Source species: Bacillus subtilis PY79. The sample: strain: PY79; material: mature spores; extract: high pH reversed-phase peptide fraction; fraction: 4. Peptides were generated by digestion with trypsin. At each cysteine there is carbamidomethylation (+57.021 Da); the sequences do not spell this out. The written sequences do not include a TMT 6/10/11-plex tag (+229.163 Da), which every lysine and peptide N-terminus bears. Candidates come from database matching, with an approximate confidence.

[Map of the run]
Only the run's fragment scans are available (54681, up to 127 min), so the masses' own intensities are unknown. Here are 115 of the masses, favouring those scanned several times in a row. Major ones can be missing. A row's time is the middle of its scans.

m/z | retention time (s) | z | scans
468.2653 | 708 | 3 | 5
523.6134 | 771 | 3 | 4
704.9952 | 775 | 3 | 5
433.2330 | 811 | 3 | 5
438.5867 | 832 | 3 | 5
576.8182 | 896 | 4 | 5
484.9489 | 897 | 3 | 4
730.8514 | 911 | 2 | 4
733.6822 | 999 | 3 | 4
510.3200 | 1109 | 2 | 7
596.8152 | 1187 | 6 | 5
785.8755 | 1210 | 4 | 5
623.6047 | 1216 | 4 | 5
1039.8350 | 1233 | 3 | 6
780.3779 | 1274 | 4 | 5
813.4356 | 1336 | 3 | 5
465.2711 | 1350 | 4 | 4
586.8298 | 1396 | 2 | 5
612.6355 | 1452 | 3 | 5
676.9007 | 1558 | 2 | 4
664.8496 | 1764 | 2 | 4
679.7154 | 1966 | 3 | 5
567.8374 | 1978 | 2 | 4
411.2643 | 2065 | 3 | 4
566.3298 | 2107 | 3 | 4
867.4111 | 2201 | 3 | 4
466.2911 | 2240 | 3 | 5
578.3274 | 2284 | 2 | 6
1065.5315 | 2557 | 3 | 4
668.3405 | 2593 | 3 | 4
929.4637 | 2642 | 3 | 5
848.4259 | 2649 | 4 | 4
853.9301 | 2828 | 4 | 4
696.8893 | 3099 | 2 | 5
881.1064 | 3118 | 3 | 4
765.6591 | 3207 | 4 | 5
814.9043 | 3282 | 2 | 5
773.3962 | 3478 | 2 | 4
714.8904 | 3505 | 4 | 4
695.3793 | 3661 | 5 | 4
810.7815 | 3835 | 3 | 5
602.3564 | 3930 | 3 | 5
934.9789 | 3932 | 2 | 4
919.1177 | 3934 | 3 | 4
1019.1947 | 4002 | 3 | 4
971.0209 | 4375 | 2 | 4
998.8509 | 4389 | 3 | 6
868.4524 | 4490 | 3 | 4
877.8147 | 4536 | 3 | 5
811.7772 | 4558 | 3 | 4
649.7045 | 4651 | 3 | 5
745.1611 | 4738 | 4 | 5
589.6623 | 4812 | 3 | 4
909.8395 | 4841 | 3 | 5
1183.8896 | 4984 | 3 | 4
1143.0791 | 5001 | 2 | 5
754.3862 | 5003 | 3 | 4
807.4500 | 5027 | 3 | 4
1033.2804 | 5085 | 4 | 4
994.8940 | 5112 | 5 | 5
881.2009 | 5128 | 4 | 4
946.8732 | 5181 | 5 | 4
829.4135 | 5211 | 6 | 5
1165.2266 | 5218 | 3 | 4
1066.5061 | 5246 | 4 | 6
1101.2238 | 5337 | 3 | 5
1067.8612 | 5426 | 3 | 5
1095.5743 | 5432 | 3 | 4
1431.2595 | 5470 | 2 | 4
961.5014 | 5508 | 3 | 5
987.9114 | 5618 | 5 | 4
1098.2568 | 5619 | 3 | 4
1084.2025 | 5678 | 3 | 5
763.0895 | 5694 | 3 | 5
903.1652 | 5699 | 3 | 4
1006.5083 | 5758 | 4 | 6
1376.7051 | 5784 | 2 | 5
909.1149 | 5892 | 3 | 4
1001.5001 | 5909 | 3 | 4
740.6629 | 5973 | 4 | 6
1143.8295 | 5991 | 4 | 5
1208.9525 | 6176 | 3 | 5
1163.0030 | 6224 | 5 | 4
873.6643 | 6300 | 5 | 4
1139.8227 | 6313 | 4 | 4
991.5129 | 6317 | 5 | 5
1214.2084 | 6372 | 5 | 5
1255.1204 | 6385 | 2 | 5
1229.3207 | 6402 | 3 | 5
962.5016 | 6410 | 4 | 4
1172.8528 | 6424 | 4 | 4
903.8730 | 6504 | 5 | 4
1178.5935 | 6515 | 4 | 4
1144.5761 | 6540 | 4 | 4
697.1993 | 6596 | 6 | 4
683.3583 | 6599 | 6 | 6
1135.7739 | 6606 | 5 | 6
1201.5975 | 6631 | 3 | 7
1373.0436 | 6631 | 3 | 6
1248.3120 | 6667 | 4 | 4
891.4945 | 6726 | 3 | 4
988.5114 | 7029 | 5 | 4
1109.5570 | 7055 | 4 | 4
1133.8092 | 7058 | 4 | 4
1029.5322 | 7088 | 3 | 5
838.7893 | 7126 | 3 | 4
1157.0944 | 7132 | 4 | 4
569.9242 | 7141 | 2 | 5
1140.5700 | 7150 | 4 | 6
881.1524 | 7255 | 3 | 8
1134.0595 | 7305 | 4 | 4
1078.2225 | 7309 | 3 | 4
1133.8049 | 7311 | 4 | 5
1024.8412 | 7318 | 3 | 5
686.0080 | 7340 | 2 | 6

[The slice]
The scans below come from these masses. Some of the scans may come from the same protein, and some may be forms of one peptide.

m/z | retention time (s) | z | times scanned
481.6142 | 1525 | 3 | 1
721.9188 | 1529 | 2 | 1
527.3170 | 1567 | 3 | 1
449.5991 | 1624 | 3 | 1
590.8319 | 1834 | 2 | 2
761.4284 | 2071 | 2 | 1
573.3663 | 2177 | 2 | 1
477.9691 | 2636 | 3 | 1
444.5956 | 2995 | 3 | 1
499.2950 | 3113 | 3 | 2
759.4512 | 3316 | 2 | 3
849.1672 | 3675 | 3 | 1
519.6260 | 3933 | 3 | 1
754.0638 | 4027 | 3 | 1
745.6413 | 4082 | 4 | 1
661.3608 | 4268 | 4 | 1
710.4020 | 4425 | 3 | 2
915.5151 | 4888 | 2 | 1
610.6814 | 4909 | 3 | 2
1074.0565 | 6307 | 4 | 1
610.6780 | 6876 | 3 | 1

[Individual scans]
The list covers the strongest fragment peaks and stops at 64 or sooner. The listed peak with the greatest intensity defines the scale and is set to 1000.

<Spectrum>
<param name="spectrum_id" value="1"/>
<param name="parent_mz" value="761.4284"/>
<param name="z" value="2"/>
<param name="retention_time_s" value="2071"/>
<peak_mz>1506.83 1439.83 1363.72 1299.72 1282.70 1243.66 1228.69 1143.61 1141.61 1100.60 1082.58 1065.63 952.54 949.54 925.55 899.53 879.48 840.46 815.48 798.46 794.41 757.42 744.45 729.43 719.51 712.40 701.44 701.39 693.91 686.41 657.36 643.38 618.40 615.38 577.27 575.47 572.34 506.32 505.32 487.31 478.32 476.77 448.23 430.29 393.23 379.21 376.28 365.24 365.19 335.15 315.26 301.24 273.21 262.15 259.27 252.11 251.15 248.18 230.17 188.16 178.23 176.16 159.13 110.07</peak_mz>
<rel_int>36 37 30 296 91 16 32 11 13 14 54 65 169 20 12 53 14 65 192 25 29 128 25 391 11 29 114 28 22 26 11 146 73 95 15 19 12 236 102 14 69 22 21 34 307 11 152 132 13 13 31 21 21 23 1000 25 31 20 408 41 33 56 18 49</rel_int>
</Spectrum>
Best match: YLHNM(+15.99)IEK
Posterior probability: 99%
From: Uncharacterized oxidoreductase YvaG (yvaG, O32229)
Labelled peaks: 230.17 (cleaved tag) | 729.43 (a4) | 393.23 (b1) | 506.32 (b2) | 815.48 (y5-CH4SO) | 952.54 (y6-CH4SO) | 376.28 (y1) | 643.38 (b3) | 365.24 (a1) | 757.42 (b4) | 701.44 (y4-CH4SO) | 505.32 (y2) | 615.38 (a3) | 618.40 (y3) | 478.32 (a2) | 1065.63 (y7-CH4SO) | 840.46 (b5-CH4SO) | 1082.58 (b7-CH4SO) | 110.07 (imm(H)) | 879.48 (y5) | 487.31 (y2-H2O) | 365.19 (internal-LHN) | 379.21 (b4^2)

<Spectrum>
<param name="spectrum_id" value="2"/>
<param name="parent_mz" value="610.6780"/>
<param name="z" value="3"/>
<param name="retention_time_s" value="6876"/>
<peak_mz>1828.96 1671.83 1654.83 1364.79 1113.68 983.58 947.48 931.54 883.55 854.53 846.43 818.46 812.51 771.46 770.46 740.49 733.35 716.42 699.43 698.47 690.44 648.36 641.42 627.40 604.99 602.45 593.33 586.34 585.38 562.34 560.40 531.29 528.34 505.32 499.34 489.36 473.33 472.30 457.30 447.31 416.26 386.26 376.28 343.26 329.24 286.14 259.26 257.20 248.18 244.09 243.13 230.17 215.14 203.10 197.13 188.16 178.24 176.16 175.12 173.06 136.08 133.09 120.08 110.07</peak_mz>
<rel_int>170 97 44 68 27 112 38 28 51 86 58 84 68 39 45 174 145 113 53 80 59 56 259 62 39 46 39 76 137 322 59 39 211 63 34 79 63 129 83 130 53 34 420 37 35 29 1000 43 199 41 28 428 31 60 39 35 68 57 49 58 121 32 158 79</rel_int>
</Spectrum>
Best match: IEILNATLSDDQLR
Posterior probability: 90%
From: UPF0738 protein YjbL (yjbL, O31610)
Labelled peaks: 230.17 (cleaved tag) | 733.35 (y6) | 585.38 (b3) | 472.30 (b2) | 698.47 (b4) | 812.51 (b5) | 846.43 (y7) | 416.26 (y3) | 883.55 (b6) | 175.12 (y1) | 531.29 (y4) | 947.48 (y8) | 343.26 (b1)

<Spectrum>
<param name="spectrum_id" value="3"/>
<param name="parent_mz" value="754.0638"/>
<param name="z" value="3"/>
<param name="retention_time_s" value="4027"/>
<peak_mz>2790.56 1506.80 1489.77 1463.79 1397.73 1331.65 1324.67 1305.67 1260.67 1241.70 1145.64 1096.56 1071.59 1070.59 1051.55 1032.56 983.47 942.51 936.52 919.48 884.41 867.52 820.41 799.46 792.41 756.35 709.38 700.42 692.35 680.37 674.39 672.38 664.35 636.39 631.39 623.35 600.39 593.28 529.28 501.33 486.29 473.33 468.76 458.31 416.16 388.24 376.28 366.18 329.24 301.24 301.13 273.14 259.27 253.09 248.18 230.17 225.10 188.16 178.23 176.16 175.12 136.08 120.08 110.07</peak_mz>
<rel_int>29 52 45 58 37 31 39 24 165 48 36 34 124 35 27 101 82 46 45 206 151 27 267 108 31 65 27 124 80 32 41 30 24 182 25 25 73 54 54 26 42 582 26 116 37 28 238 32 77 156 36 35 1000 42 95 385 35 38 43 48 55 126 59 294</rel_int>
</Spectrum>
Best match: M(+15.99)ESYQVLLDHYYPK
Posterior probability: 99%
From: Sulfate adenylyltransferase (sat, O34764)
Labelled peaks: 473.33 (y2) | 230.17 (cleaved tag) | 110.07 (imm(H)) | 820.41 (b5-CH4SO) | 376.28 (y1) | 919.48 (b6-CH4SO) | 636.39 (y3) | 1260.67 (b9-CH4SO) | 884.41 (b5) | 136.08 (imm(Y)) | 799.46 (y4) | 1032.56 (b7-CH4SO) | 983.47 (b6) | 692.35 (b4-CH4SO) | 756.35 (b4) | 529.28 (b3-CH4SO) | 593.28 (b3) | 936.52 (y5) | 1324.67 (b9) | 416.16 (internal-DHY) | 1397.73 (b10-CH4SO) | 1145.64 (b8-CH4SO) | 1096.56 (b7) | 366.18 (internal-LDH) | 1051.55 (y6) | 468.76 (y5^2)

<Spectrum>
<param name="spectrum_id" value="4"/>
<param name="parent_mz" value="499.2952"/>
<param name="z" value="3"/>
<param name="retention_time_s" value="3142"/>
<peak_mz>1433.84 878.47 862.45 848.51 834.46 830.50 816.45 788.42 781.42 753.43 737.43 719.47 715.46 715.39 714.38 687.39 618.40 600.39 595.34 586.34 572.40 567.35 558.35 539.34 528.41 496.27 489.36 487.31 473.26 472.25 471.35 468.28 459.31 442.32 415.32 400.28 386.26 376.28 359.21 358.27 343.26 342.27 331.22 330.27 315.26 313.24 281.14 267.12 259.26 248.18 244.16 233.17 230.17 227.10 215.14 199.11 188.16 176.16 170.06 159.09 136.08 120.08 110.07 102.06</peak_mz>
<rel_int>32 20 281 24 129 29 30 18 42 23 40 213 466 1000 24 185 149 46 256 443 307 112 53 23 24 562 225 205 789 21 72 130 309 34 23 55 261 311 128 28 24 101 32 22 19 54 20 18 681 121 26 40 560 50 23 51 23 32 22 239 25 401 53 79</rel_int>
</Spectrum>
Best match: EHVWPELK
Posterior probability: 99%
From: UPF0738 protein YjbL (yjbL, O31610)
Labelled peaks: 496.27 (b2) | 230.17 (cleaved tag) | 715.46 (y4) | 376.28 (y1) | 595.34 (b3) | 159.09 (imm(W)) | 489.36 (y2) | 618.40 (y3) | 468.28 (a2) | 359.21 (b1) | 567.35 (a3) | 102.06 (imm(E)) | 471.35 (y2-H2O) | 110.07 (imm(H)) | 600.39 (y3-H2O) | 781.42 (b4) | 331.22 (a1) | 358.27 (y1-H2O) | 753.43 (a4) | 878.47 (b5)

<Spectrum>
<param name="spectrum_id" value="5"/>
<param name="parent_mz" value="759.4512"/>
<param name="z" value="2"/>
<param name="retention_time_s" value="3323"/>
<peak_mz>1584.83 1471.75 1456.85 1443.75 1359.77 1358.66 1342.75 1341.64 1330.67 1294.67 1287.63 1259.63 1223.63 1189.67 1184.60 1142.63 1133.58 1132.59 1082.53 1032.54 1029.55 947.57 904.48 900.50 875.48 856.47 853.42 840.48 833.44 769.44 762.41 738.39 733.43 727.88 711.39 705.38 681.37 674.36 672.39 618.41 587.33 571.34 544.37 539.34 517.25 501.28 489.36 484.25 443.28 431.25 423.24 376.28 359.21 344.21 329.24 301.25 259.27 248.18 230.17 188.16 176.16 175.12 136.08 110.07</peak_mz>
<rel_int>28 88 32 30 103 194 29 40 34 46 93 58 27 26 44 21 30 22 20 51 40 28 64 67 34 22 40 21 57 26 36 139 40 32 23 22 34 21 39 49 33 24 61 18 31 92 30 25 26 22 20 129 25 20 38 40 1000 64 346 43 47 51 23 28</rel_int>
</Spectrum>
Best match: VNQTIDELK
Posterior probability: 90%
From: Uncharacterized oxidoreductase YvaG (yvaG, O32229)
Labelled peaks: 230.17 (cleaved tag) | 376.28 (y1) | 900.50 (b6) | 618.41 (y3) | 1029.55 (b7) | 733.43 (y4) | 301.25 (a1) | 672.39 (b4) | 329.24 (b1) | 489.36 (y2) | 947.57 (y6) | 443.28 (b2) | 1189.67 (y8) | 571.34 (b3) | 1142.63 (b8)

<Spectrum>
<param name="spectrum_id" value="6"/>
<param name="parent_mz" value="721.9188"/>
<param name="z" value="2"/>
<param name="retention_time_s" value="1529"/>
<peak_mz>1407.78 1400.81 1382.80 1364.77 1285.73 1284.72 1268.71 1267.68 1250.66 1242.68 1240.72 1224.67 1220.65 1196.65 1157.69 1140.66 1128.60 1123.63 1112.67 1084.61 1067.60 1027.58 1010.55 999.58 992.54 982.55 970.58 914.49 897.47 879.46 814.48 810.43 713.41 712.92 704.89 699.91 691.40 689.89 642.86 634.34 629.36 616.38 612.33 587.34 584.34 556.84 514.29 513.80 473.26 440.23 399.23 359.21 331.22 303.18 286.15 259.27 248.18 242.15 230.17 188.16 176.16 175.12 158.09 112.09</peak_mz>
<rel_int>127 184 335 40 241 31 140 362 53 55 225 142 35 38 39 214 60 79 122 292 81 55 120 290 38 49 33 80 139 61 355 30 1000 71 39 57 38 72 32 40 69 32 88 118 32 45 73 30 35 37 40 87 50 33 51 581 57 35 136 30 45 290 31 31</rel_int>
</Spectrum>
Best match: ENRPTSIIQR
Posterior probability: 99%
From: Uncharacterized oxidoreductase YvaG (yvaG, O32229)
Labelled peaks: 713.41 (precursor-NH3^2) | 814.48 (y7) | 999.58 (a7) | 175.12 (y1) | 1240.72 (a9) | 1140.66 (b8) | 1268.71 (b9) | 897.47 (b6-NH3) | 230.17 (cleaved tag) | 1112.67 (a8) | 1010.55 (b7-NH3) | 612.33 (b3-NH3) | 359.21 (b1) | 1067.60 (y9-NH3) | 914.49 (b6) | 1123.63 (b8-NH3) | 514.29 (b7^2) | 712.92 (precursor-H2O^2) | 629.36 (b3) | 1027.58 (b7) | 286.15 (y2-NH3) | 331.22 (a1) | 473.26 (b2) | 242.15 (internal-IQ) | 970.58 (y8) | 303.18 (y2) | 616.38 (y5) | 112.09 (imm(R-NH3)) | 158.09 (y1-NH3) | 810.43 (b5-NH3)

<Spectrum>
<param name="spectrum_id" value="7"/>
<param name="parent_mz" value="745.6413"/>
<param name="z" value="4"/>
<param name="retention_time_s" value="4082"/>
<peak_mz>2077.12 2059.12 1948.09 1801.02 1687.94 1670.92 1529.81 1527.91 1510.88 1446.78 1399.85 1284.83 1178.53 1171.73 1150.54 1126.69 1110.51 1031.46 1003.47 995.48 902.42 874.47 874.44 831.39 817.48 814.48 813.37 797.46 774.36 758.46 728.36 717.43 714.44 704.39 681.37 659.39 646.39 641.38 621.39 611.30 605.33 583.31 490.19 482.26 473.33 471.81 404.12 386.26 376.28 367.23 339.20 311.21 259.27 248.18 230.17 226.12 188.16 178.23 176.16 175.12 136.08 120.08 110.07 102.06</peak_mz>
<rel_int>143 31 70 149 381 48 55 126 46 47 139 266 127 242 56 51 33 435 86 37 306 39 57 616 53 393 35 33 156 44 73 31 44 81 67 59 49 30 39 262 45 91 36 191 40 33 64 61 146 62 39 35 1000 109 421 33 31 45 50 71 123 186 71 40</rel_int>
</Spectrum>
Best match: HDEYGAEFICQDIKPAGIISTR with an M+1 precursor
Posterior probability: 99%
From: Glycerol uptake operon antiterminator regulatory protein (glpP, P30300)
Labelled peaks: 831.39 (b5) | 1031.46 (b7) | 230.17 (cleaved tag) | 814.48 (y8) | 1687.94 (y13) | 902.42 (b6) | 1284.83 (y10) | 611.30 (b3) | 1171.73 (y9) | 482.26 (b2) | 120.08 (imm(F)) | 774.36 (b4) | 1801.02 (y14) | 2077.12 (y16) | 1399.85 (y11) | 1178.53 (b8) | 1527.91 (y12) | 136.08 (imm(Y)) | 583.31 (a3) | 1003.47 (a7) | 110.07 (imm(H)) | 175.12 (y1) | 1948.09 (y15) | 404.12 (internal-CQD) | 367.23 (b1) | 1150.54 (a8) | 646.39 (y6) | 1670.92 (y13-NH3) | 1510.88 (y12-NH3) | 714.44 (internal-QDIK) | 102.06 (imm(E)) | 339.20 (internal-PAGI) | 813.37 (b5-H2O) | 226.12 (internal-PAG) | 797.46 (y8-NH3) | 2059.12 (y16-H2O) | 717.43 (y7)

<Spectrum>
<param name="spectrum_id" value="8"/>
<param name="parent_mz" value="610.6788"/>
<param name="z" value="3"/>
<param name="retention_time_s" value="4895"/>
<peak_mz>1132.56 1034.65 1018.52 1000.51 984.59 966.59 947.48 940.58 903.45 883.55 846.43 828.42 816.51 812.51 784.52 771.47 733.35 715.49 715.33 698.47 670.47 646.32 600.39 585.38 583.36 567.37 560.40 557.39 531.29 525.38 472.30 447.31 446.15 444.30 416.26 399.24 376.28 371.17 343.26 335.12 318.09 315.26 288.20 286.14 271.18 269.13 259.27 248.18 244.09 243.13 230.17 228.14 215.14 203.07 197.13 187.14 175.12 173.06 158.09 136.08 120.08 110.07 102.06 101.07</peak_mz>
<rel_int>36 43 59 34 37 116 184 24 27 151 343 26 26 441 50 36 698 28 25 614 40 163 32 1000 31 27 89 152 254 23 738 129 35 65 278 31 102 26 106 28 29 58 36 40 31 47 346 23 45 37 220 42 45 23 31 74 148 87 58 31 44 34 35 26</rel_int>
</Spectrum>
The same precursor as scan 2, but 33 min earlier. The peaks in common include scan 2's b5, b6, y1, y3, y4, y6, y7 and y8.
Best match: IEILNATLSDDQLR
Posterior probability: 99%
From: UPF0738 protein YjbL (yjbL, O31610)
Labelled peaks: 585.38 (b3) | 472.30 (b2) | 733.35 (y6) | 698.47 (b4) | 812.51 (b5) | 846.43 (y7) | 416.26 (y3) | 531.29 (y4) | 230.17 (cleaved tag) | 947.48 (y8) | 646.32 (y5) | 557.39 (a3) | 883.55 (b6) | 175.12 (y1) | 966.59 (b7-H2O) | 343.26 (b1) | 187.14 (internal-TL-CO) | 444.30 (a2) | 1018.52 (y9) | 158.09 (y1-NH3) | 315.26 (a1) | 784.52 (a5) | 215.14 (internal-TL) | 244.09 (internal-DQ) | 228.14 (internal-LN) | 670.47 (a4) | 984.59 (b7) | 243.13 (internal-EI) | 288.20 (y2) | 1132.56 (y10) | 102.06 (imm(E)) | 446.15 (internal-SDDQ) | 1000.51 (y9-H2O) | 271.18 (y2-NH3) | 399.24 (y3-NH3) | 197.13 (internal-TL-H2O) | 318.09 (internal-SDD) | 567.37 (b3-H2O) | 828.42 (y7-H2O) | 101.07 (imm(Q)) | 203.07 (internal-SD)

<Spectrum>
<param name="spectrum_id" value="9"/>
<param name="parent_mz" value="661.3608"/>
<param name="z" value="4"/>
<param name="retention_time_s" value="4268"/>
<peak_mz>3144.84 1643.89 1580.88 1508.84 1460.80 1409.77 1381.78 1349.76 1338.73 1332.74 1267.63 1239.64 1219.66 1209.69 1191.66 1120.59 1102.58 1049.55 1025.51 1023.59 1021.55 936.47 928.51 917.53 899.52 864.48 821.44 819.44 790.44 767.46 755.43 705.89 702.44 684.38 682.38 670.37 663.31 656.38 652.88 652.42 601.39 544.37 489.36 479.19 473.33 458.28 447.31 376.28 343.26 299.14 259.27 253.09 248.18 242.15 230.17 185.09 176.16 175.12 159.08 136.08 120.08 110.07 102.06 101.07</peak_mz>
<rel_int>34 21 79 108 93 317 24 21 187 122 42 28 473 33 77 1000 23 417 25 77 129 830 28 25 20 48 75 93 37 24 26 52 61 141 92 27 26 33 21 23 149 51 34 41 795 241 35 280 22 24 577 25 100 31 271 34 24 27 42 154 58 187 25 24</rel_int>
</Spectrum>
Best match: IDPEHDIAVLQYTGGTTGAPK with an M+1 precursor
Posterior probability: 99%
From: Long-chain-fatty-acid--CoA ligase (lcfA, P94547)
Labelled peaks: 1120.59 (b8) | 936.47 (b6) | 473.33 (y2) | 1219.66 (b9) | 1049.55 (b7) | 376.28 (y1) | 230.17 (cleaved tag) | 458.28 (b2) | 110.07 (imm(H)) | 136.08 (imm(Y)) | 601.39 (y4) | 684.38 (b4) | 1021.55 (a7) | 1332.74 (b10) | 1460.80 (b11) | 1191.66 (a9) | 821.44 (b5) | 702.44 (y5) | 544.37 (y3) | 159.08 (internal-TG) | 479.19 (internal-DPEH) | 656.38 (a4) | 242.15 (internal-LQ) | 663.31 (internal-PEHDIA) | 102.06 (imm(E)) | 917.53 (y8) | 253.09 (internal-HD) | 101.07 (imm(Q)) | 1102.58 (b8-H2O) | 343.26 (b1) | 899.52 (y8-H2O)

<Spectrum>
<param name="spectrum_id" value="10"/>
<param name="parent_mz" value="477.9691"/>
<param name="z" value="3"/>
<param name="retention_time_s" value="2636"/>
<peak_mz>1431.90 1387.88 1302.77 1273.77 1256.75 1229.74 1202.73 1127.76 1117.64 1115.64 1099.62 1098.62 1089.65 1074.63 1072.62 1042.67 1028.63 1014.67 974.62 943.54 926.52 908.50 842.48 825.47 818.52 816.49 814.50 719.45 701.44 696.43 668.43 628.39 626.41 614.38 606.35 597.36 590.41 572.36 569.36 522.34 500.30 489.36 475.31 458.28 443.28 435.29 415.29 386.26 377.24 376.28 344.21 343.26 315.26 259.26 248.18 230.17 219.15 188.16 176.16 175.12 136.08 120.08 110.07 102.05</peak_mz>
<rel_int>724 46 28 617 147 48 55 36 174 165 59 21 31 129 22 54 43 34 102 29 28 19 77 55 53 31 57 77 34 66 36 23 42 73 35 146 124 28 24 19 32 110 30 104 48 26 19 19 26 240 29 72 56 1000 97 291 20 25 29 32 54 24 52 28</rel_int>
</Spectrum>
Best match: IDRVETLK
Posterior probability: 99%
From: Uncharacterized ABC transporter ATP-binding protein YfmR (yfmR, O06476)
Labelled peaks: 1431.90 (precursor) | 230.17 (cleaved tag) | 376.28 (y1) | 597.36 (b3-NH3) | 590.41 (y3) | 489.36 (y2) | 458.28 (b2) | 974.62 (y6) | 719.45 (y4) | 614.38 (b3) | 343.26 (b1) | 696.43 (b4-NH3) | 315.26 (a1) | 825.47 (b5-NH3) | 818.52 (y5) | 701.44 (y4-H2O) | 1089.65 (y7) | 943.54 (b6) | 102.05 (imm(E)) | 926.52 (b6-NH3) | 1072.62 (y7-NH3)

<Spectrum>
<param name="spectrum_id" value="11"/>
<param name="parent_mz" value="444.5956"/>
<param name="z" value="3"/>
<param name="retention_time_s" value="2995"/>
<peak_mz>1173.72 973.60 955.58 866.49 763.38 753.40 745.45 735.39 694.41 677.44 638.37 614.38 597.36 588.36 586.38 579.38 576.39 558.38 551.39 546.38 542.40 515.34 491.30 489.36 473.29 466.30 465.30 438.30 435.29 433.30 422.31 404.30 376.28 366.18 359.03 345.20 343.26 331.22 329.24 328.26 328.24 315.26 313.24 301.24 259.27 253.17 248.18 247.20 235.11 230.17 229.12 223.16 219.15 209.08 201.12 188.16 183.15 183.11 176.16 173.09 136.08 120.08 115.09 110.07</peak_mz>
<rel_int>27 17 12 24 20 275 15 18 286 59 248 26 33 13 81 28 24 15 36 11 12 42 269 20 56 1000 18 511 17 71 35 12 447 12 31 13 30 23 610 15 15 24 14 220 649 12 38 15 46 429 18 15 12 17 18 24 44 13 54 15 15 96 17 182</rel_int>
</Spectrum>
Best match: VHIDFDK
Posterior probability: 99%
From: Long-chain-fatty-acid--CoA ligase (lcfA, P94547)
Labelled peaks: 466.30 (b2) | 329.24 (b1) | 438.30 (a2) | 376.28 (y1) | 230.17 (cleaved tag) | 694.41 (b4) | 753.40 (y4) | 491.30 (y2) | 638.37 (y3) | 301.24 (a1) | 110.07 (imm(H)) | 120.08 (imm(F)) | 473.29 (y2-H2O) | 551.39 (a3) | 579.38 (b3) | 866.49 (y5) | 201.12 (internal-ID-CO) | 735.39 (y4-H2O) | 229.12 (internal-ID) | 366.18 (internal-HID)

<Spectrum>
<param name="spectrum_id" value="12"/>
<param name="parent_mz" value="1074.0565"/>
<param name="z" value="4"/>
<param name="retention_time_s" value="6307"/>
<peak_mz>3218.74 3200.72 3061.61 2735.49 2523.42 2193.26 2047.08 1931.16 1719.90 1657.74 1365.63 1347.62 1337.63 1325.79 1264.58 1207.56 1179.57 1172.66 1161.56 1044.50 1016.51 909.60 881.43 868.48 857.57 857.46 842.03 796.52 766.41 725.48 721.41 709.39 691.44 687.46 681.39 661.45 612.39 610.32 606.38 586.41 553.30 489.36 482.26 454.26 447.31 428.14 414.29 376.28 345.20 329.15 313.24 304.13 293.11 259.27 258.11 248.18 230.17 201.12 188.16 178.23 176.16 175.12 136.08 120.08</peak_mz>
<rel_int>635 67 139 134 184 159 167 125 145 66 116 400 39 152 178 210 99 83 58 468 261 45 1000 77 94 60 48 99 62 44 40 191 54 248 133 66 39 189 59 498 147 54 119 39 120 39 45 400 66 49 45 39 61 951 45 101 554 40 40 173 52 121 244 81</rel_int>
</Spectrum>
Best match: DHAGVGDYYGTYEAQELFDTFKPEELGITPLK with an M+2 precursor
Posterior probability: 90%
Could also be: DHAGVGDYYGTYEAQ(+0.98)ELFDTFKPEELGITPLK with an M+1 precursor [5%]
The extra dalton could be deamidation or an isotope peak.
From: Sulfate adenylyltransferase (sat, O34764)
Labelled peaks (best match): 881.43 (b7) | 230.17 (cleaved tag) | 586.41 (y3) | 1044.50 (b8) | 1347.62 (b11-H2O) | 376.28 (y1) | 1016.51 (a8) | 687.46 (y4) | 136.08 (imm(Y)) | 1207.56 (b9) | 709.39 (b5) | 610.32 (b4) | 1264.58 (b10) | 2193.26 (y15) | 1325.79 (y10) | 553.30 (b3) | 681.39 (a5) | 1931.16 (y13) | 482.26 (b2) | 1365.63 (b11) | 857.57 (y6) | 120.08 (imm(F)) | 345.20 (b1) | 1657.74 (b13) | 766.41 (b6) | 293.11 (internal-YE) | 606.38 (internal-TFK) | 489.36 (y2) | 329.15 (internal-EAQ) | 842.03 (y11^2) | 258.11 (internal-QE) | 721.41 (internal-DTFK) | 1337.63 (a11) | 454.26 (a2)

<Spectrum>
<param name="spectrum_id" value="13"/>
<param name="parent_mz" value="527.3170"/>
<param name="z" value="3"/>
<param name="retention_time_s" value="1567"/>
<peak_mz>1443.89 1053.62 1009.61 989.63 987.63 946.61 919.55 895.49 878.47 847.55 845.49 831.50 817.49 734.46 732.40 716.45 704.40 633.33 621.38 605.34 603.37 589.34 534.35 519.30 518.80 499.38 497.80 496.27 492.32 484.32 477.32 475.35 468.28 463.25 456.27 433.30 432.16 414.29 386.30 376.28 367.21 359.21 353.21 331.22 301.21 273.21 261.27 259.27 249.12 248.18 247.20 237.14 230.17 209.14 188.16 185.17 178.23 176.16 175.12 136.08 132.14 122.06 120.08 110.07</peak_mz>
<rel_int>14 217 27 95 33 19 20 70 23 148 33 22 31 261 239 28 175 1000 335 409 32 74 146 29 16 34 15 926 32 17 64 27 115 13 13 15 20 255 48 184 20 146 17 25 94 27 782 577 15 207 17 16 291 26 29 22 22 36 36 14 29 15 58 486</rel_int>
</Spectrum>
Best match: EHHVILSGTK with an M+1 precursor
Posterior probability: 99%
From: Sulfate adenylyltransferase (sat, O34764)
Labelled peaks: 633.33 (b3) | 496.27 (b2) | 110.07 (imm(H)) | 605.34 (a3) | 621.38 (y4) | 230.17 (cleaved tag) | 734.46 (y5) | 732.40 (b4) | 376.28 (y1) | 704.40 (a4) | 847.55 (y6) | 534.35 (y3) | 359.21 (b1) | 468.28 (a2) | 477.32 (y2) | 845.49 (b5) | 603.37 (y4-H2O) | 817.49 (a5) | 716.45 (y5-H2O) | 209.14 (internal-HV-CO) | 331.22 (a1) | 946.61 (y7) | 237.14 (internal-HV)

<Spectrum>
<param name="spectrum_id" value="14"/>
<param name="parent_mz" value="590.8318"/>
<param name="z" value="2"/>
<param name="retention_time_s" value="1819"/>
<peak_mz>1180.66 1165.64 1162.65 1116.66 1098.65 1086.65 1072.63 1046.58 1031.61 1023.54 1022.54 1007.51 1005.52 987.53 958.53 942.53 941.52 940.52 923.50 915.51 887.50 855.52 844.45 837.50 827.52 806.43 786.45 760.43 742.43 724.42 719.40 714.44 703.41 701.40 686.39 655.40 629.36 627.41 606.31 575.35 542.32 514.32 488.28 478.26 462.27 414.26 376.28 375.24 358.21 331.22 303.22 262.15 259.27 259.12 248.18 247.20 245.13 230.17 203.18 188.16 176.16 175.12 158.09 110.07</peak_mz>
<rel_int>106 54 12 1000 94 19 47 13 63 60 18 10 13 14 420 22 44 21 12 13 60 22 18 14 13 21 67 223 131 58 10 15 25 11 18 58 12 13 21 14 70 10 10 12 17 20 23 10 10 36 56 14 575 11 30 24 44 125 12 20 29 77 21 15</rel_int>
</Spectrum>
Best match: TM(+15.99)QLSISR
Posterior probability: 90%
From: Uncharacterized oxidoreductase YvaG (yvaG, O32229)
Labelled peaks: 742.43 (b5-CH4SO) | 230.17 (cleaved tag) | 1180.66 (precursor) | 175.12 (y1) | 542.32 (b3-CH4SO) | 786.45 (y7-CH4SO) | 655.40 (b4-CH4SO) | 303.22 (a1) | 245.13 (y2-NH3) | 331.22 (b1) | 703.41 (y6) | 855.52 (b6-CH4SO) | 606.31 (b3) | 158.09 (y1-NH3) | 806.43 (b5) | 414.26 (b2-CH4SO) | 686.39 (y6-NH3) | 462.27 (y4) | 575.35 (y5) | 262.15 (y2) | 478.26 (b2) | 375.24 (y3) | 719.40 (b4) | 358.21 (y3-NH3)

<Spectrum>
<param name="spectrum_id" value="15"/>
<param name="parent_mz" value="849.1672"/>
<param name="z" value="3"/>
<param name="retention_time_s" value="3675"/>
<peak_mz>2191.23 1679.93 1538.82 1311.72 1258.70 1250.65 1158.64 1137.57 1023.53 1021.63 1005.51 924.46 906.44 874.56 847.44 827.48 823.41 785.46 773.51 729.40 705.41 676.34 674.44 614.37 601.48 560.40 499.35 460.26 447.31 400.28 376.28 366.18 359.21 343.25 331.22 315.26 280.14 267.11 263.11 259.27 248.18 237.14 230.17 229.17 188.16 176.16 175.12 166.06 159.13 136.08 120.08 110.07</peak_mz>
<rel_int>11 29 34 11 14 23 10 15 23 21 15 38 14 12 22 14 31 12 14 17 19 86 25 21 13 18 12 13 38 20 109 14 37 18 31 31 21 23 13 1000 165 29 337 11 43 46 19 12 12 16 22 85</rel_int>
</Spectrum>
Best match: LGVN(+0.98)DVTKPVNELSGGQK with an M+2 precursor
Posterior probability: 65%
Could also be: LGVNDVTKPVNELSGGQK with an M+3 precursor [10%]; none of these [25%]
The extra dalton could be deamidation or an isotope peak.
From: Uncharacterized ABC transporter ATP-binding protein YfmR (yfmR, O06476), if the peptide is right
Labelled peaks (best match): 230.17 (cleaved tag) | 376.28 (y1) | 315.26 (a1) | 614.37 (b4) | 400.28 (b2) | 705.41 (y5) | 343.25 (b1) | 729.40 (b5) | 499.35 (b3)

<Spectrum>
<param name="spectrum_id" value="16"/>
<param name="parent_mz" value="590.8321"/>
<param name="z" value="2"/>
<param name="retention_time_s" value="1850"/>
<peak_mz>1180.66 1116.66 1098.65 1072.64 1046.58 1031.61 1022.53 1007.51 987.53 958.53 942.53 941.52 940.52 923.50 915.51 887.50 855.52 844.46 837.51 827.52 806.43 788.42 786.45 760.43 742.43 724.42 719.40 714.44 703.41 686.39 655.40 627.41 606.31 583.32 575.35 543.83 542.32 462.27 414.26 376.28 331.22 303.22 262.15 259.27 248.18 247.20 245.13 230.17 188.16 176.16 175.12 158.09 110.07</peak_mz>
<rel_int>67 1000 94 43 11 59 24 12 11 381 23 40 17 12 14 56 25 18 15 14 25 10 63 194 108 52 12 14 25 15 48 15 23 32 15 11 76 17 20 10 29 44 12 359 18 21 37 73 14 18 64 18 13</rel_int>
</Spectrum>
The same precursor as scan 14. Shared peaks include scan 14's b3, b4, b5, y1, y2, y4, y5 and y6.
Best match: TM(+15.99)QLSISR
Posterior probability: 90%
From: Uncharacterized oxidoreductase YvaG (yvaG, O32229)
Labelled peaks: 742.43 (b5-CH4SO) | 542.32 (b3-CH4SO) | 230.17 (cleaved tag) | 1180.66 (precursor) | 175.12 (y1) | 786.45 (y7-CH4SO) | 655.40 (b4-CH4SO) | 303.22 (a1) | 245.13 (y2-NH3) | 331.22 (b1) | 855.52 (b6-CH4SO) | 703.41 (y6) | 806.43 (b5) | 606.31 (b3) | 414.26 (b2-CH4SO) | 158.09 (y1-NH3) | 462.27 (y4) | 575.35 (y5) | 686.39 (y6-NH3) | 719.40 (b4) | 262.15 (y2) | 788.42 (b5-H2O)

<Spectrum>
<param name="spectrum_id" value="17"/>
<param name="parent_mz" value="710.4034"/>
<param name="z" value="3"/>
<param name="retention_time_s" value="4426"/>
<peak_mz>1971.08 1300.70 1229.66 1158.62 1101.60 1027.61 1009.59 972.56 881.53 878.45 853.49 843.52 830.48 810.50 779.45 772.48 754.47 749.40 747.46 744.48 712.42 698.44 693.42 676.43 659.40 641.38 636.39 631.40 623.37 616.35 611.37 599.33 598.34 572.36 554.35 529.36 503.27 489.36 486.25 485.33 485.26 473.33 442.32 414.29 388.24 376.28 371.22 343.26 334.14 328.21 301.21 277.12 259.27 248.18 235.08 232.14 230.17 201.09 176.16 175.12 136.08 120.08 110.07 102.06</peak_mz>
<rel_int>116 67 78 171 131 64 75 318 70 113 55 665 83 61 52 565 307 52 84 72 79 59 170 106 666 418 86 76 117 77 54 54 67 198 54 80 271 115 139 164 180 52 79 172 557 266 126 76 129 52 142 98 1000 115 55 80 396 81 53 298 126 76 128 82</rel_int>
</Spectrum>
Best match: AIASSLAEEGAAVIIN(+0.98)GRR with an M+1 precursor
Posterior probability: 90%
From: Uncharacterized oxidoreductase YvaG (yvaG, O32229)
Labelled peaks: 659.40 (b5) | 843.52 (b7) | 772.48 (b6) | 388.24 (y3) | 641.38 (b5-H2O) | 230.17 (cleaved tag) | 972.56 (b8) | 754.47 (b6-H2O) | 175.12 (y1) | 503.27 (y4) | 572.36 (b4) | 485.26 (y4-H2O) | 414.29 (b2) | 1158.62 (b10) | 485.33 (b3) | 301.21 (b1) | 486.25 (y4-NH3) | 1101.60 (b9) | 371.22 (y3-NH3) | 102.06 (imm(E)) | 201.09 (internal-AE) | 1229.66 (b11) | 616.35 (y5) | 631.40 (a5) | 744.48 (a6) | 1300.70 (b12) | 1027.61 (y10) | 554.35 (b4-H2O)

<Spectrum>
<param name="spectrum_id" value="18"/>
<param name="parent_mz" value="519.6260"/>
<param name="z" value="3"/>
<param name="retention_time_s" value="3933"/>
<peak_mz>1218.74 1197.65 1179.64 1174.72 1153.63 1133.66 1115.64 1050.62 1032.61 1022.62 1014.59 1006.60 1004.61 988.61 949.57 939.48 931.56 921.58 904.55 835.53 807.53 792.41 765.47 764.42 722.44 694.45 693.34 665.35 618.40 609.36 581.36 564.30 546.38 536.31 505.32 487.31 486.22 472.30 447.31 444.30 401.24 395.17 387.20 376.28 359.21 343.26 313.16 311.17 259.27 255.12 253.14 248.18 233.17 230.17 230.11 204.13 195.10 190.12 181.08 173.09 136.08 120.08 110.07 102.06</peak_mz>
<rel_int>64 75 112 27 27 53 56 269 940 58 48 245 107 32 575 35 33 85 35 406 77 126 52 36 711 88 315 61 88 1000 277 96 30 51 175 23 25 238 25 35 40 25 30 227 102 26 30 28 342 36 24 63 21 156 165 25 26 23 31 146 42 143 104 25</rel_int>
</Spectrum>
Best match: GNYEVFLEK
Posterior probability: 90%
From: Uncharacterized ABC transporter ATP-binding protein YfmR (yfmR, O06476)
Labelled peaks: 693.34 (b4) | 376.28 (y1) | 505.32 (y2) | 230.17 (cleaved tag) | 120.08 (imm(F)) | 792.41 (b5) | 564.30 (b3) | 618.40 (y3) | 665.35 (a4) | 765.47 (y4) | 536.31 (a3) | 136.08 (imm(Y)) | 401.24 (b2) | 764.42 (a5) | 939.48 (b6) | 102.06 (imm(E)) | 487.31 (y2-H2O)

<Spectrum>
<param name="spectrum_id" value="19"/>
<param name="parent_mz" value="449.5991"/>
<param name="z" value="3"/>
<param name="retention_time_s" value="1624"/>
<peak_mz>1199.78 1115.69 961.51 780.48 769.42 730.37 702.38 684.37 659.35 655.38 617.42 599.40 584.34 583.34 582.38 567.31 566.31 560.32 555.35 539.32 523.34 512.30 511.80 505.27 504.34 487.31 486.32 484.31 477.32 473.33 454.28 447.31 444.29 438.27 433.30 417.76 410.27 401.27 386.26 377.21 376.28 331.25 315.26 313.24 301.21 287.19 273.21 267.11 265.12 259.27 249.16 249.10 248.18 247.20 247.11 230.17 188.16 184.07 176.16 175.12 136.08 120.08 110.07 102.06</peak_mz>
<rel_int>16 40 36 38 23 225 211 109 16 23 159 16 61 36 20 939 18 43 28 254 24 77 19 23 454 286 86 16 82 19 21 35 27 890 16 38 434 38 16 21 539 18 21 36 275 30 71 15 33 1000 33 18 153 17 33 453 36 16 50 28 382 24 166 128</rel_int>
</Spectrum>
Best match: AHEYIQK
Posterior probability: 99%
From: Sulfate adenylyltransferase (sat, O34764) (or a close relative)
Labelled peaks: 567.31 (b3) | 438.27 (b2) | 376.28 (y1) | 504.34 (y2) | 230.17 (cleaved tag) | 410.27 (a2) | 136.08 (imm(Y)) | 487.31 (y2-NH3) | 301.21 (b1) | 539.32 (a3) | 730.37 (b4) | 702.38 (a4) | 110.07 (imm(H)) | 617.42 (y3) | 102.06 (imm(E)) | 486.32 (y2-H2O) | 273.21 (a1) | 780.48 (y4) | 249.10 (internal-HE-H2O) | 267.11 (internal-HE)

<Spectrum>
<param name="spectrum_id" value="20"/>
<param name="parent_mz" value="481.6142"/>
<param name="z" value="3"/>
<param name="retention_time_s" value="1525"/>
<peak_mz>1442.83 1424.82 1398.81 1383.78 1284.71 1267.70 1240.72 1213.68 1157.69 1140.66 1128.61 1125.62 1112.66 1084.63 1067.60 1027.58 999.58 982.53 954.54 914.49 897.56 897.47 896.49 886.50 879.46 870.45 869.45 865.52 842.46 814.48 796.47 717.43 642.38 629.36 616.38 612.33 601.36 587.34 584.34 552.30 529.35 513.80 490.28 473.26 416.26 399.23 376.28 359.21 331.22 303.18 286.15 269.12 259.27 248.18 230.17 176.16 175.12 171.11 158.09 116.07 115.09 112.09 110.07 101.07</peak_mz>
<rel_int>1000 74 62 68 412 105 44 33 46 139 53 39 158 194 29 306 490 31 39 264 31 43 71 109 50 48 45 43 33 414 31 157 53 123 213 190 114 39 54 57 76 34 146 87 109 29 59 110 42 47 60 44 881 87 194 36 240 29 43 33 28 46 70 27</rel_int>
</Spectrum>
Same neutral mass as scan 6, at another charge and at about the same time. Recurring here: that scan's b3, b6, b7, b8, y1, y2, y5 and y7.
Best match: ENRPTSIIQR
Posterior probability: 99%
From: Uncharacterized oxidoreductase YvaG (yvaG, O32229)
Labelled peaks: 1442.83 (precursor) | 999.58 (a7) | 814.48 (y7) | 1027.58 (b7) | 914.49 (b6) | 175.12 (y1) | 616.38 (y5) | 230.17 (cleaved tag) | 1084.63 (y9) | 612.33 (b3-NH3) | 1112.66 (a8) | 717.43 (y6) | 1140.66 (b8) | 629.36 (b3) | 601.36 (a3) | 359.21 (b1) | 416.26 (y3) | 886.50 (a6) | 473.26 (b2) | 529.35 (y4) | 896.49 (b6-H2O) | 286.15 (y2-NH3) | 303.18 (y2) | 112.09 (imm(R-NH3)) | 897.47 (b6-NH3) | 158.09 (y1-NH3) | 331.22 (a1) | 796.47 (y7-H2O) | 1067.60 (y9-NH3) | 101.07 (imm(Q))

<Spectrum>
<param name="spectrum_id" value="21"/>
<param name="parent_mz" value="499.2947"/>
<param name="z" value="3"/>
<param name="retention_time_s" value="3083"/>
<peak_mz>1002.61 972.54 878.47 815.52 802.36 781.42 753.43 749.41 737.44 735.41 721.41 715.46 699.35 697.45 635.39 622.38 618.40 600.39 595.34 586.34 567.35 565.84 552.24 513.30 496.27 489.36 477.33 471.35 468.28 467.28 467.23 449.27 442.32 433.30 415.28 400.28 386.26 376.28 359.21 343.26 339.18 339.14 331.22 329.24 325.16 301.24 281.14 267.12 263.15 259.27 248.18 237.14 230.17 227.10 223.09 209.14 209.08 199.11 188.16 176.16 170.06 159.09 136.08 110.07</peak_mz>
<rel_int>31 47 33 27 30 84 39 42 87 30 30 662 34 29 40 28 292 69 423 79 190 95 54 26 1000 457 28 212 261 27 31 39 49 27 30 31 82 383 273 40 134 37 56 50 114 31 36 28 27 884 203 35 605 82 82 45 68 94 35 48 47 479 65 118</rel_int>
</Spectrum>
Same precursor as scan 4. The peaks in common include scan 4's b2, b3, b4, b5, y1, y2, y3 and y4.
Best match: EHVWPELK
Posterior probability: 99%
From: UPF0738 protein YjbL (yjbL, O31610)
Labelled peaks: 496.27 (b2) | 715.46 (y4) | 230.17 (cleaved tag) | 159.09 (imm(W)) | 489.36 (y2) | 595.34 (b3) | 376.28 (y1) | 618.40 (y3) | 359.21 (b1) | 468.28 (a2) | 471.35 (y2-H2O) | 567.35 (a3) | 110.07 (imm(H)) | 199.11 (internal-PE-CO) | 781.42 (b4) | 227.10 (internal-PE) | 600.39 (y3-H2O) | 331.22 (a1) | 209.14 (internal-HV-CO) | 753.43 (a4) | 237.14 (internal-HV) | 878.47 (b5) | 697.45 (y4-H2O)

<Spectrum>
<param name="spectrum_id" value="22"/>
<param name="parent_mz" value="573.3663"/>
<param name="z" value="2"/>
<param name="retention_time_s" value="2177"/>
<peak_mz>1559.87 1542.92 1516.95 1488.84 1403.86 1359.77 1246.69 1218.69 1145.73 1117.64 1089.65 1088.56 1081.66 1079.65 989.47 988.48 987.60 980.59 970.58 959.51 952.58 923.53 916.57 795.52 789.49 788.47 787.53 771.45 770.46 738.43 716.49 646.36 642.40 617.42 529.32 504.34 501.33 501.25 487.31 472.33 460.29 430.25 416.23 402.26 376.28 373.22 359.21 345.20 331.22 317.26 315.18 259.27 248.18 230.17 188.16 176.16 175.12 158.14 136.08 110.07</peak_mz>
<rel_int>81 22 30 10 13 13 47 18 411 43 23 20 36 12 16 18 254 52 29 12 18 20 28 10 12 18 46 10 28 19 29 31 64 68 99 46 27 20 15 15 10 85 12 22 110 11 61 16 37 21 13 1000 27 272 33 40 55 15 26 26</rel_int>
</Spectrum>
Best match: EAVVAAK
Posterior probability: 95%
From: Locillomycin synthase B (locB, W6AQD4)
Labelled peaks: 1145.73 (precursor) | 230.17 (cleaved tag) | 376.28 (y1) | 529.32 (b3) | 430.25 (b2) | 617.42 (y4) | 359.21 (b1) | 787.53 (y6) | 331.22 (a1) | 716.49 (y5) | 770.46 (b6) | 501.33 (a3) | 402.26 (a2)

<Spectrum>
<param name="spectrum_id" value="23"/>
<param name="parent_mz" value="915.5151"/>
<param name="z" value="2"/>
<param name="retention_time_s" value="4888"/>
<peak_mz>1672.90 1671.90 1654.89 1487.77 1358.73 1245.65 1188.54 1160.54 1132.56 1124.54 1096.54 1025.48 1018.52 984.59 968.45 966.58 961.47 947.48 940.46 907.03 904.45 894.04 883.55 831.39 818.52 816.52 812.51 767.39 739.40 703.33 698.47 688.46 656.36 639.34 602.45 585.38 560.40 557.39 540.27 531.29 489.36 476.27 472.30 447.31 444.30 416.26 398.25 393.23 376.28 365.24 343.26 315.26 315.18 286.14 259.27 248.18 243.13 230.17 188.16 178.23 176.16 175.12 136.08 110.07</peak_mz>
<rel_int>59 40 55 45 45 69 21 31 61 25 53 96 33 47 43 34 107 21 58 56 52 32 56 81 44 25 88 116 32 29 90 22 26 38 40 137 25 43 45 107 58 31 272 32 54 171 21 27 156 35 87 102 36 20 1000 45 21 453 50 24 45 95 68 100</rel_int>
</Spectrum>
The same neutral mass as scan 8, in a different charge state and at about the same time. Shared peaks include that scan's b6, b7, y1, y3, y4, y8, y9 and y10.
Best match: IEILNATLSDDQLR
Posterior probability: 99%
From: UPF0738 protein YjbL (yjbL, O31610)
Labelled peaks: 230.17 (cleaved tag) | 472.30 (b2) | 416.26 (y3) | 585.38 (b3) | 531.29 (y4) | 315.26 (a1) | 175.12 (y1) | 698.47 (b4) | 812.51 (b5) | 343.26 (b1) | 1245.65 (y11) | 1132.56 (y10) | 883.55 (b6) | 444.30 (a2) | 984.59 (b7) | 1358.73 (y12) | 1487.77 (y13) | 557.39 (a3) | 966.58 (b7-H2O) | 1018.52 (y9) | 398.25 (y3-H2O) | 947.48 (y8)
Probably co-isolated: YM(+15.99)YQHGYYPSYNLSELLK [z=3] - 376.28 (y1) | 489.36 (y2) | 540.27 (b2) | 602.45 (y3) | 703.33 (b3) | 818.52 (y5) | 831.39 (b4) | 968.45 (b5) | 1188.54 (b7)

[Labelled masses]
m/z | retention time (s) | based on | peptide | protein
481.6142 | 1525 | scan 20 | ENRPTSIIQR | yvaG
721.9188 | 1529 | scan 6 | ENRPTSIIQR | yvaG
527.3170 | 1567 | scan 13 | EHHVILSGTK with an M+1 precursor | sat
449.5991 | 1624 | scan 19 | AHEYIQK | sat (or a close relative)
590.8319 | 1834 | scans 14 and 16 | TM(+15.99)QLSISR | yvaG
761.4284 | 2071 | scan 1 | YLHNM(+15.99)IEK | yvaG
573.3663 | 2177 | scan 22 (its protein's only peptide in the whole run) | EAVVAAK | locB (rests on one peptide)
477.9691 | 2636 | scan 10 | IDRVETLK | yfmR
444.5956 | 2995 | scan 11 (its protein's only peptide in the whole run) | VHIDFDK | lcfA (rests on one peptide)
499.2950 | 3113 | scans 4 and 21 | EHVWPELK | yjbL
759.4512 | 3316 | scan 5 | VNQTIDELK | yvaG
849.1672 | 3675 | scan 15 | LGVN(+0.98)DVTKPVNELSGGQK with an M+2 precursor (uncertain) | yfmR, if the peptide is right
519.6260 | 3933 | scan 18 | GNYEVFLEK | yfmR
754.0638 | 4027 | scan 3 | M(+15.99)ESYQVLLDHYYPK | sat
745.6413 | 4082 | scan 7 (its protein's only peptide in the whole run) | HDEYGAEFICQDIKPAGIISTR with an M+1 precursor | glpP (rests on one peptide)
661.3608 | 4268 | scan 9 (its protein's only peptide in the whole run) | IDPEHDIAVLQYTGGTTGAPK with an M+1 precursor | lcfA (rests on one peptide)
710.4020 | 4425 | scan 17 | AIASSLAEEGAAVIIN(+0.98)GRR with an M+1 precursor | yvaG
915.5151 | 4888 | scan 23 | IEILNATLSDDQLR | yjbL
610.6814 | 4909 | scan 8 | IEILNATLSDDQLR | yjbL
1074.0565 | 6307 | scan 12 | DHAGVGDYYGTYEAQELFDTFKPEELGITPLK with an M+2 precursor | sat
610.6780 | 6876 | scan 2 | IEILNATLSDDQLR | yjbL

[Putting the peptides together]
- Scans 1, 5, 6, 14, 16, 17 and 20: 5 peptides of Uncharacterized oxidoreductase YvaG (yvaG, O32229). These scans cover residues 22-40, 44-52, 124-131, 159-166 and 217-226 of its 264 residues.
- Scans 2, 4, 8, 21 and 23: 2 peptides of UPF0738 protein YjbL (yjbL, O31610). These scans cover residues 5-18 and 62-69 of its 122 residues.
- Scans 3, 12, 13 and 19: 4 peptides of Sulfate adenylyltransferase (sat, O34764). These scans cover residues 193-199, 228-241, 281-312 and 336-345 of its 382 residues. 1 of the peptides could also come from a close relative.
- Scans 9 and 11: 2 peptides of Long-chain-fatty-acid--CoA ligase (lcfA, P94547). These scans cover residues 172-178 and 202-222 of its 560 residues.
- Scans 10 and 18: 2 peptides of Uncharacterized ABC transporter ATP-binding protein YfmR (yfmR, O06476). These scans cover residues 238-246 and 287-294 of its 629 residues. Scan 15 may belong here too.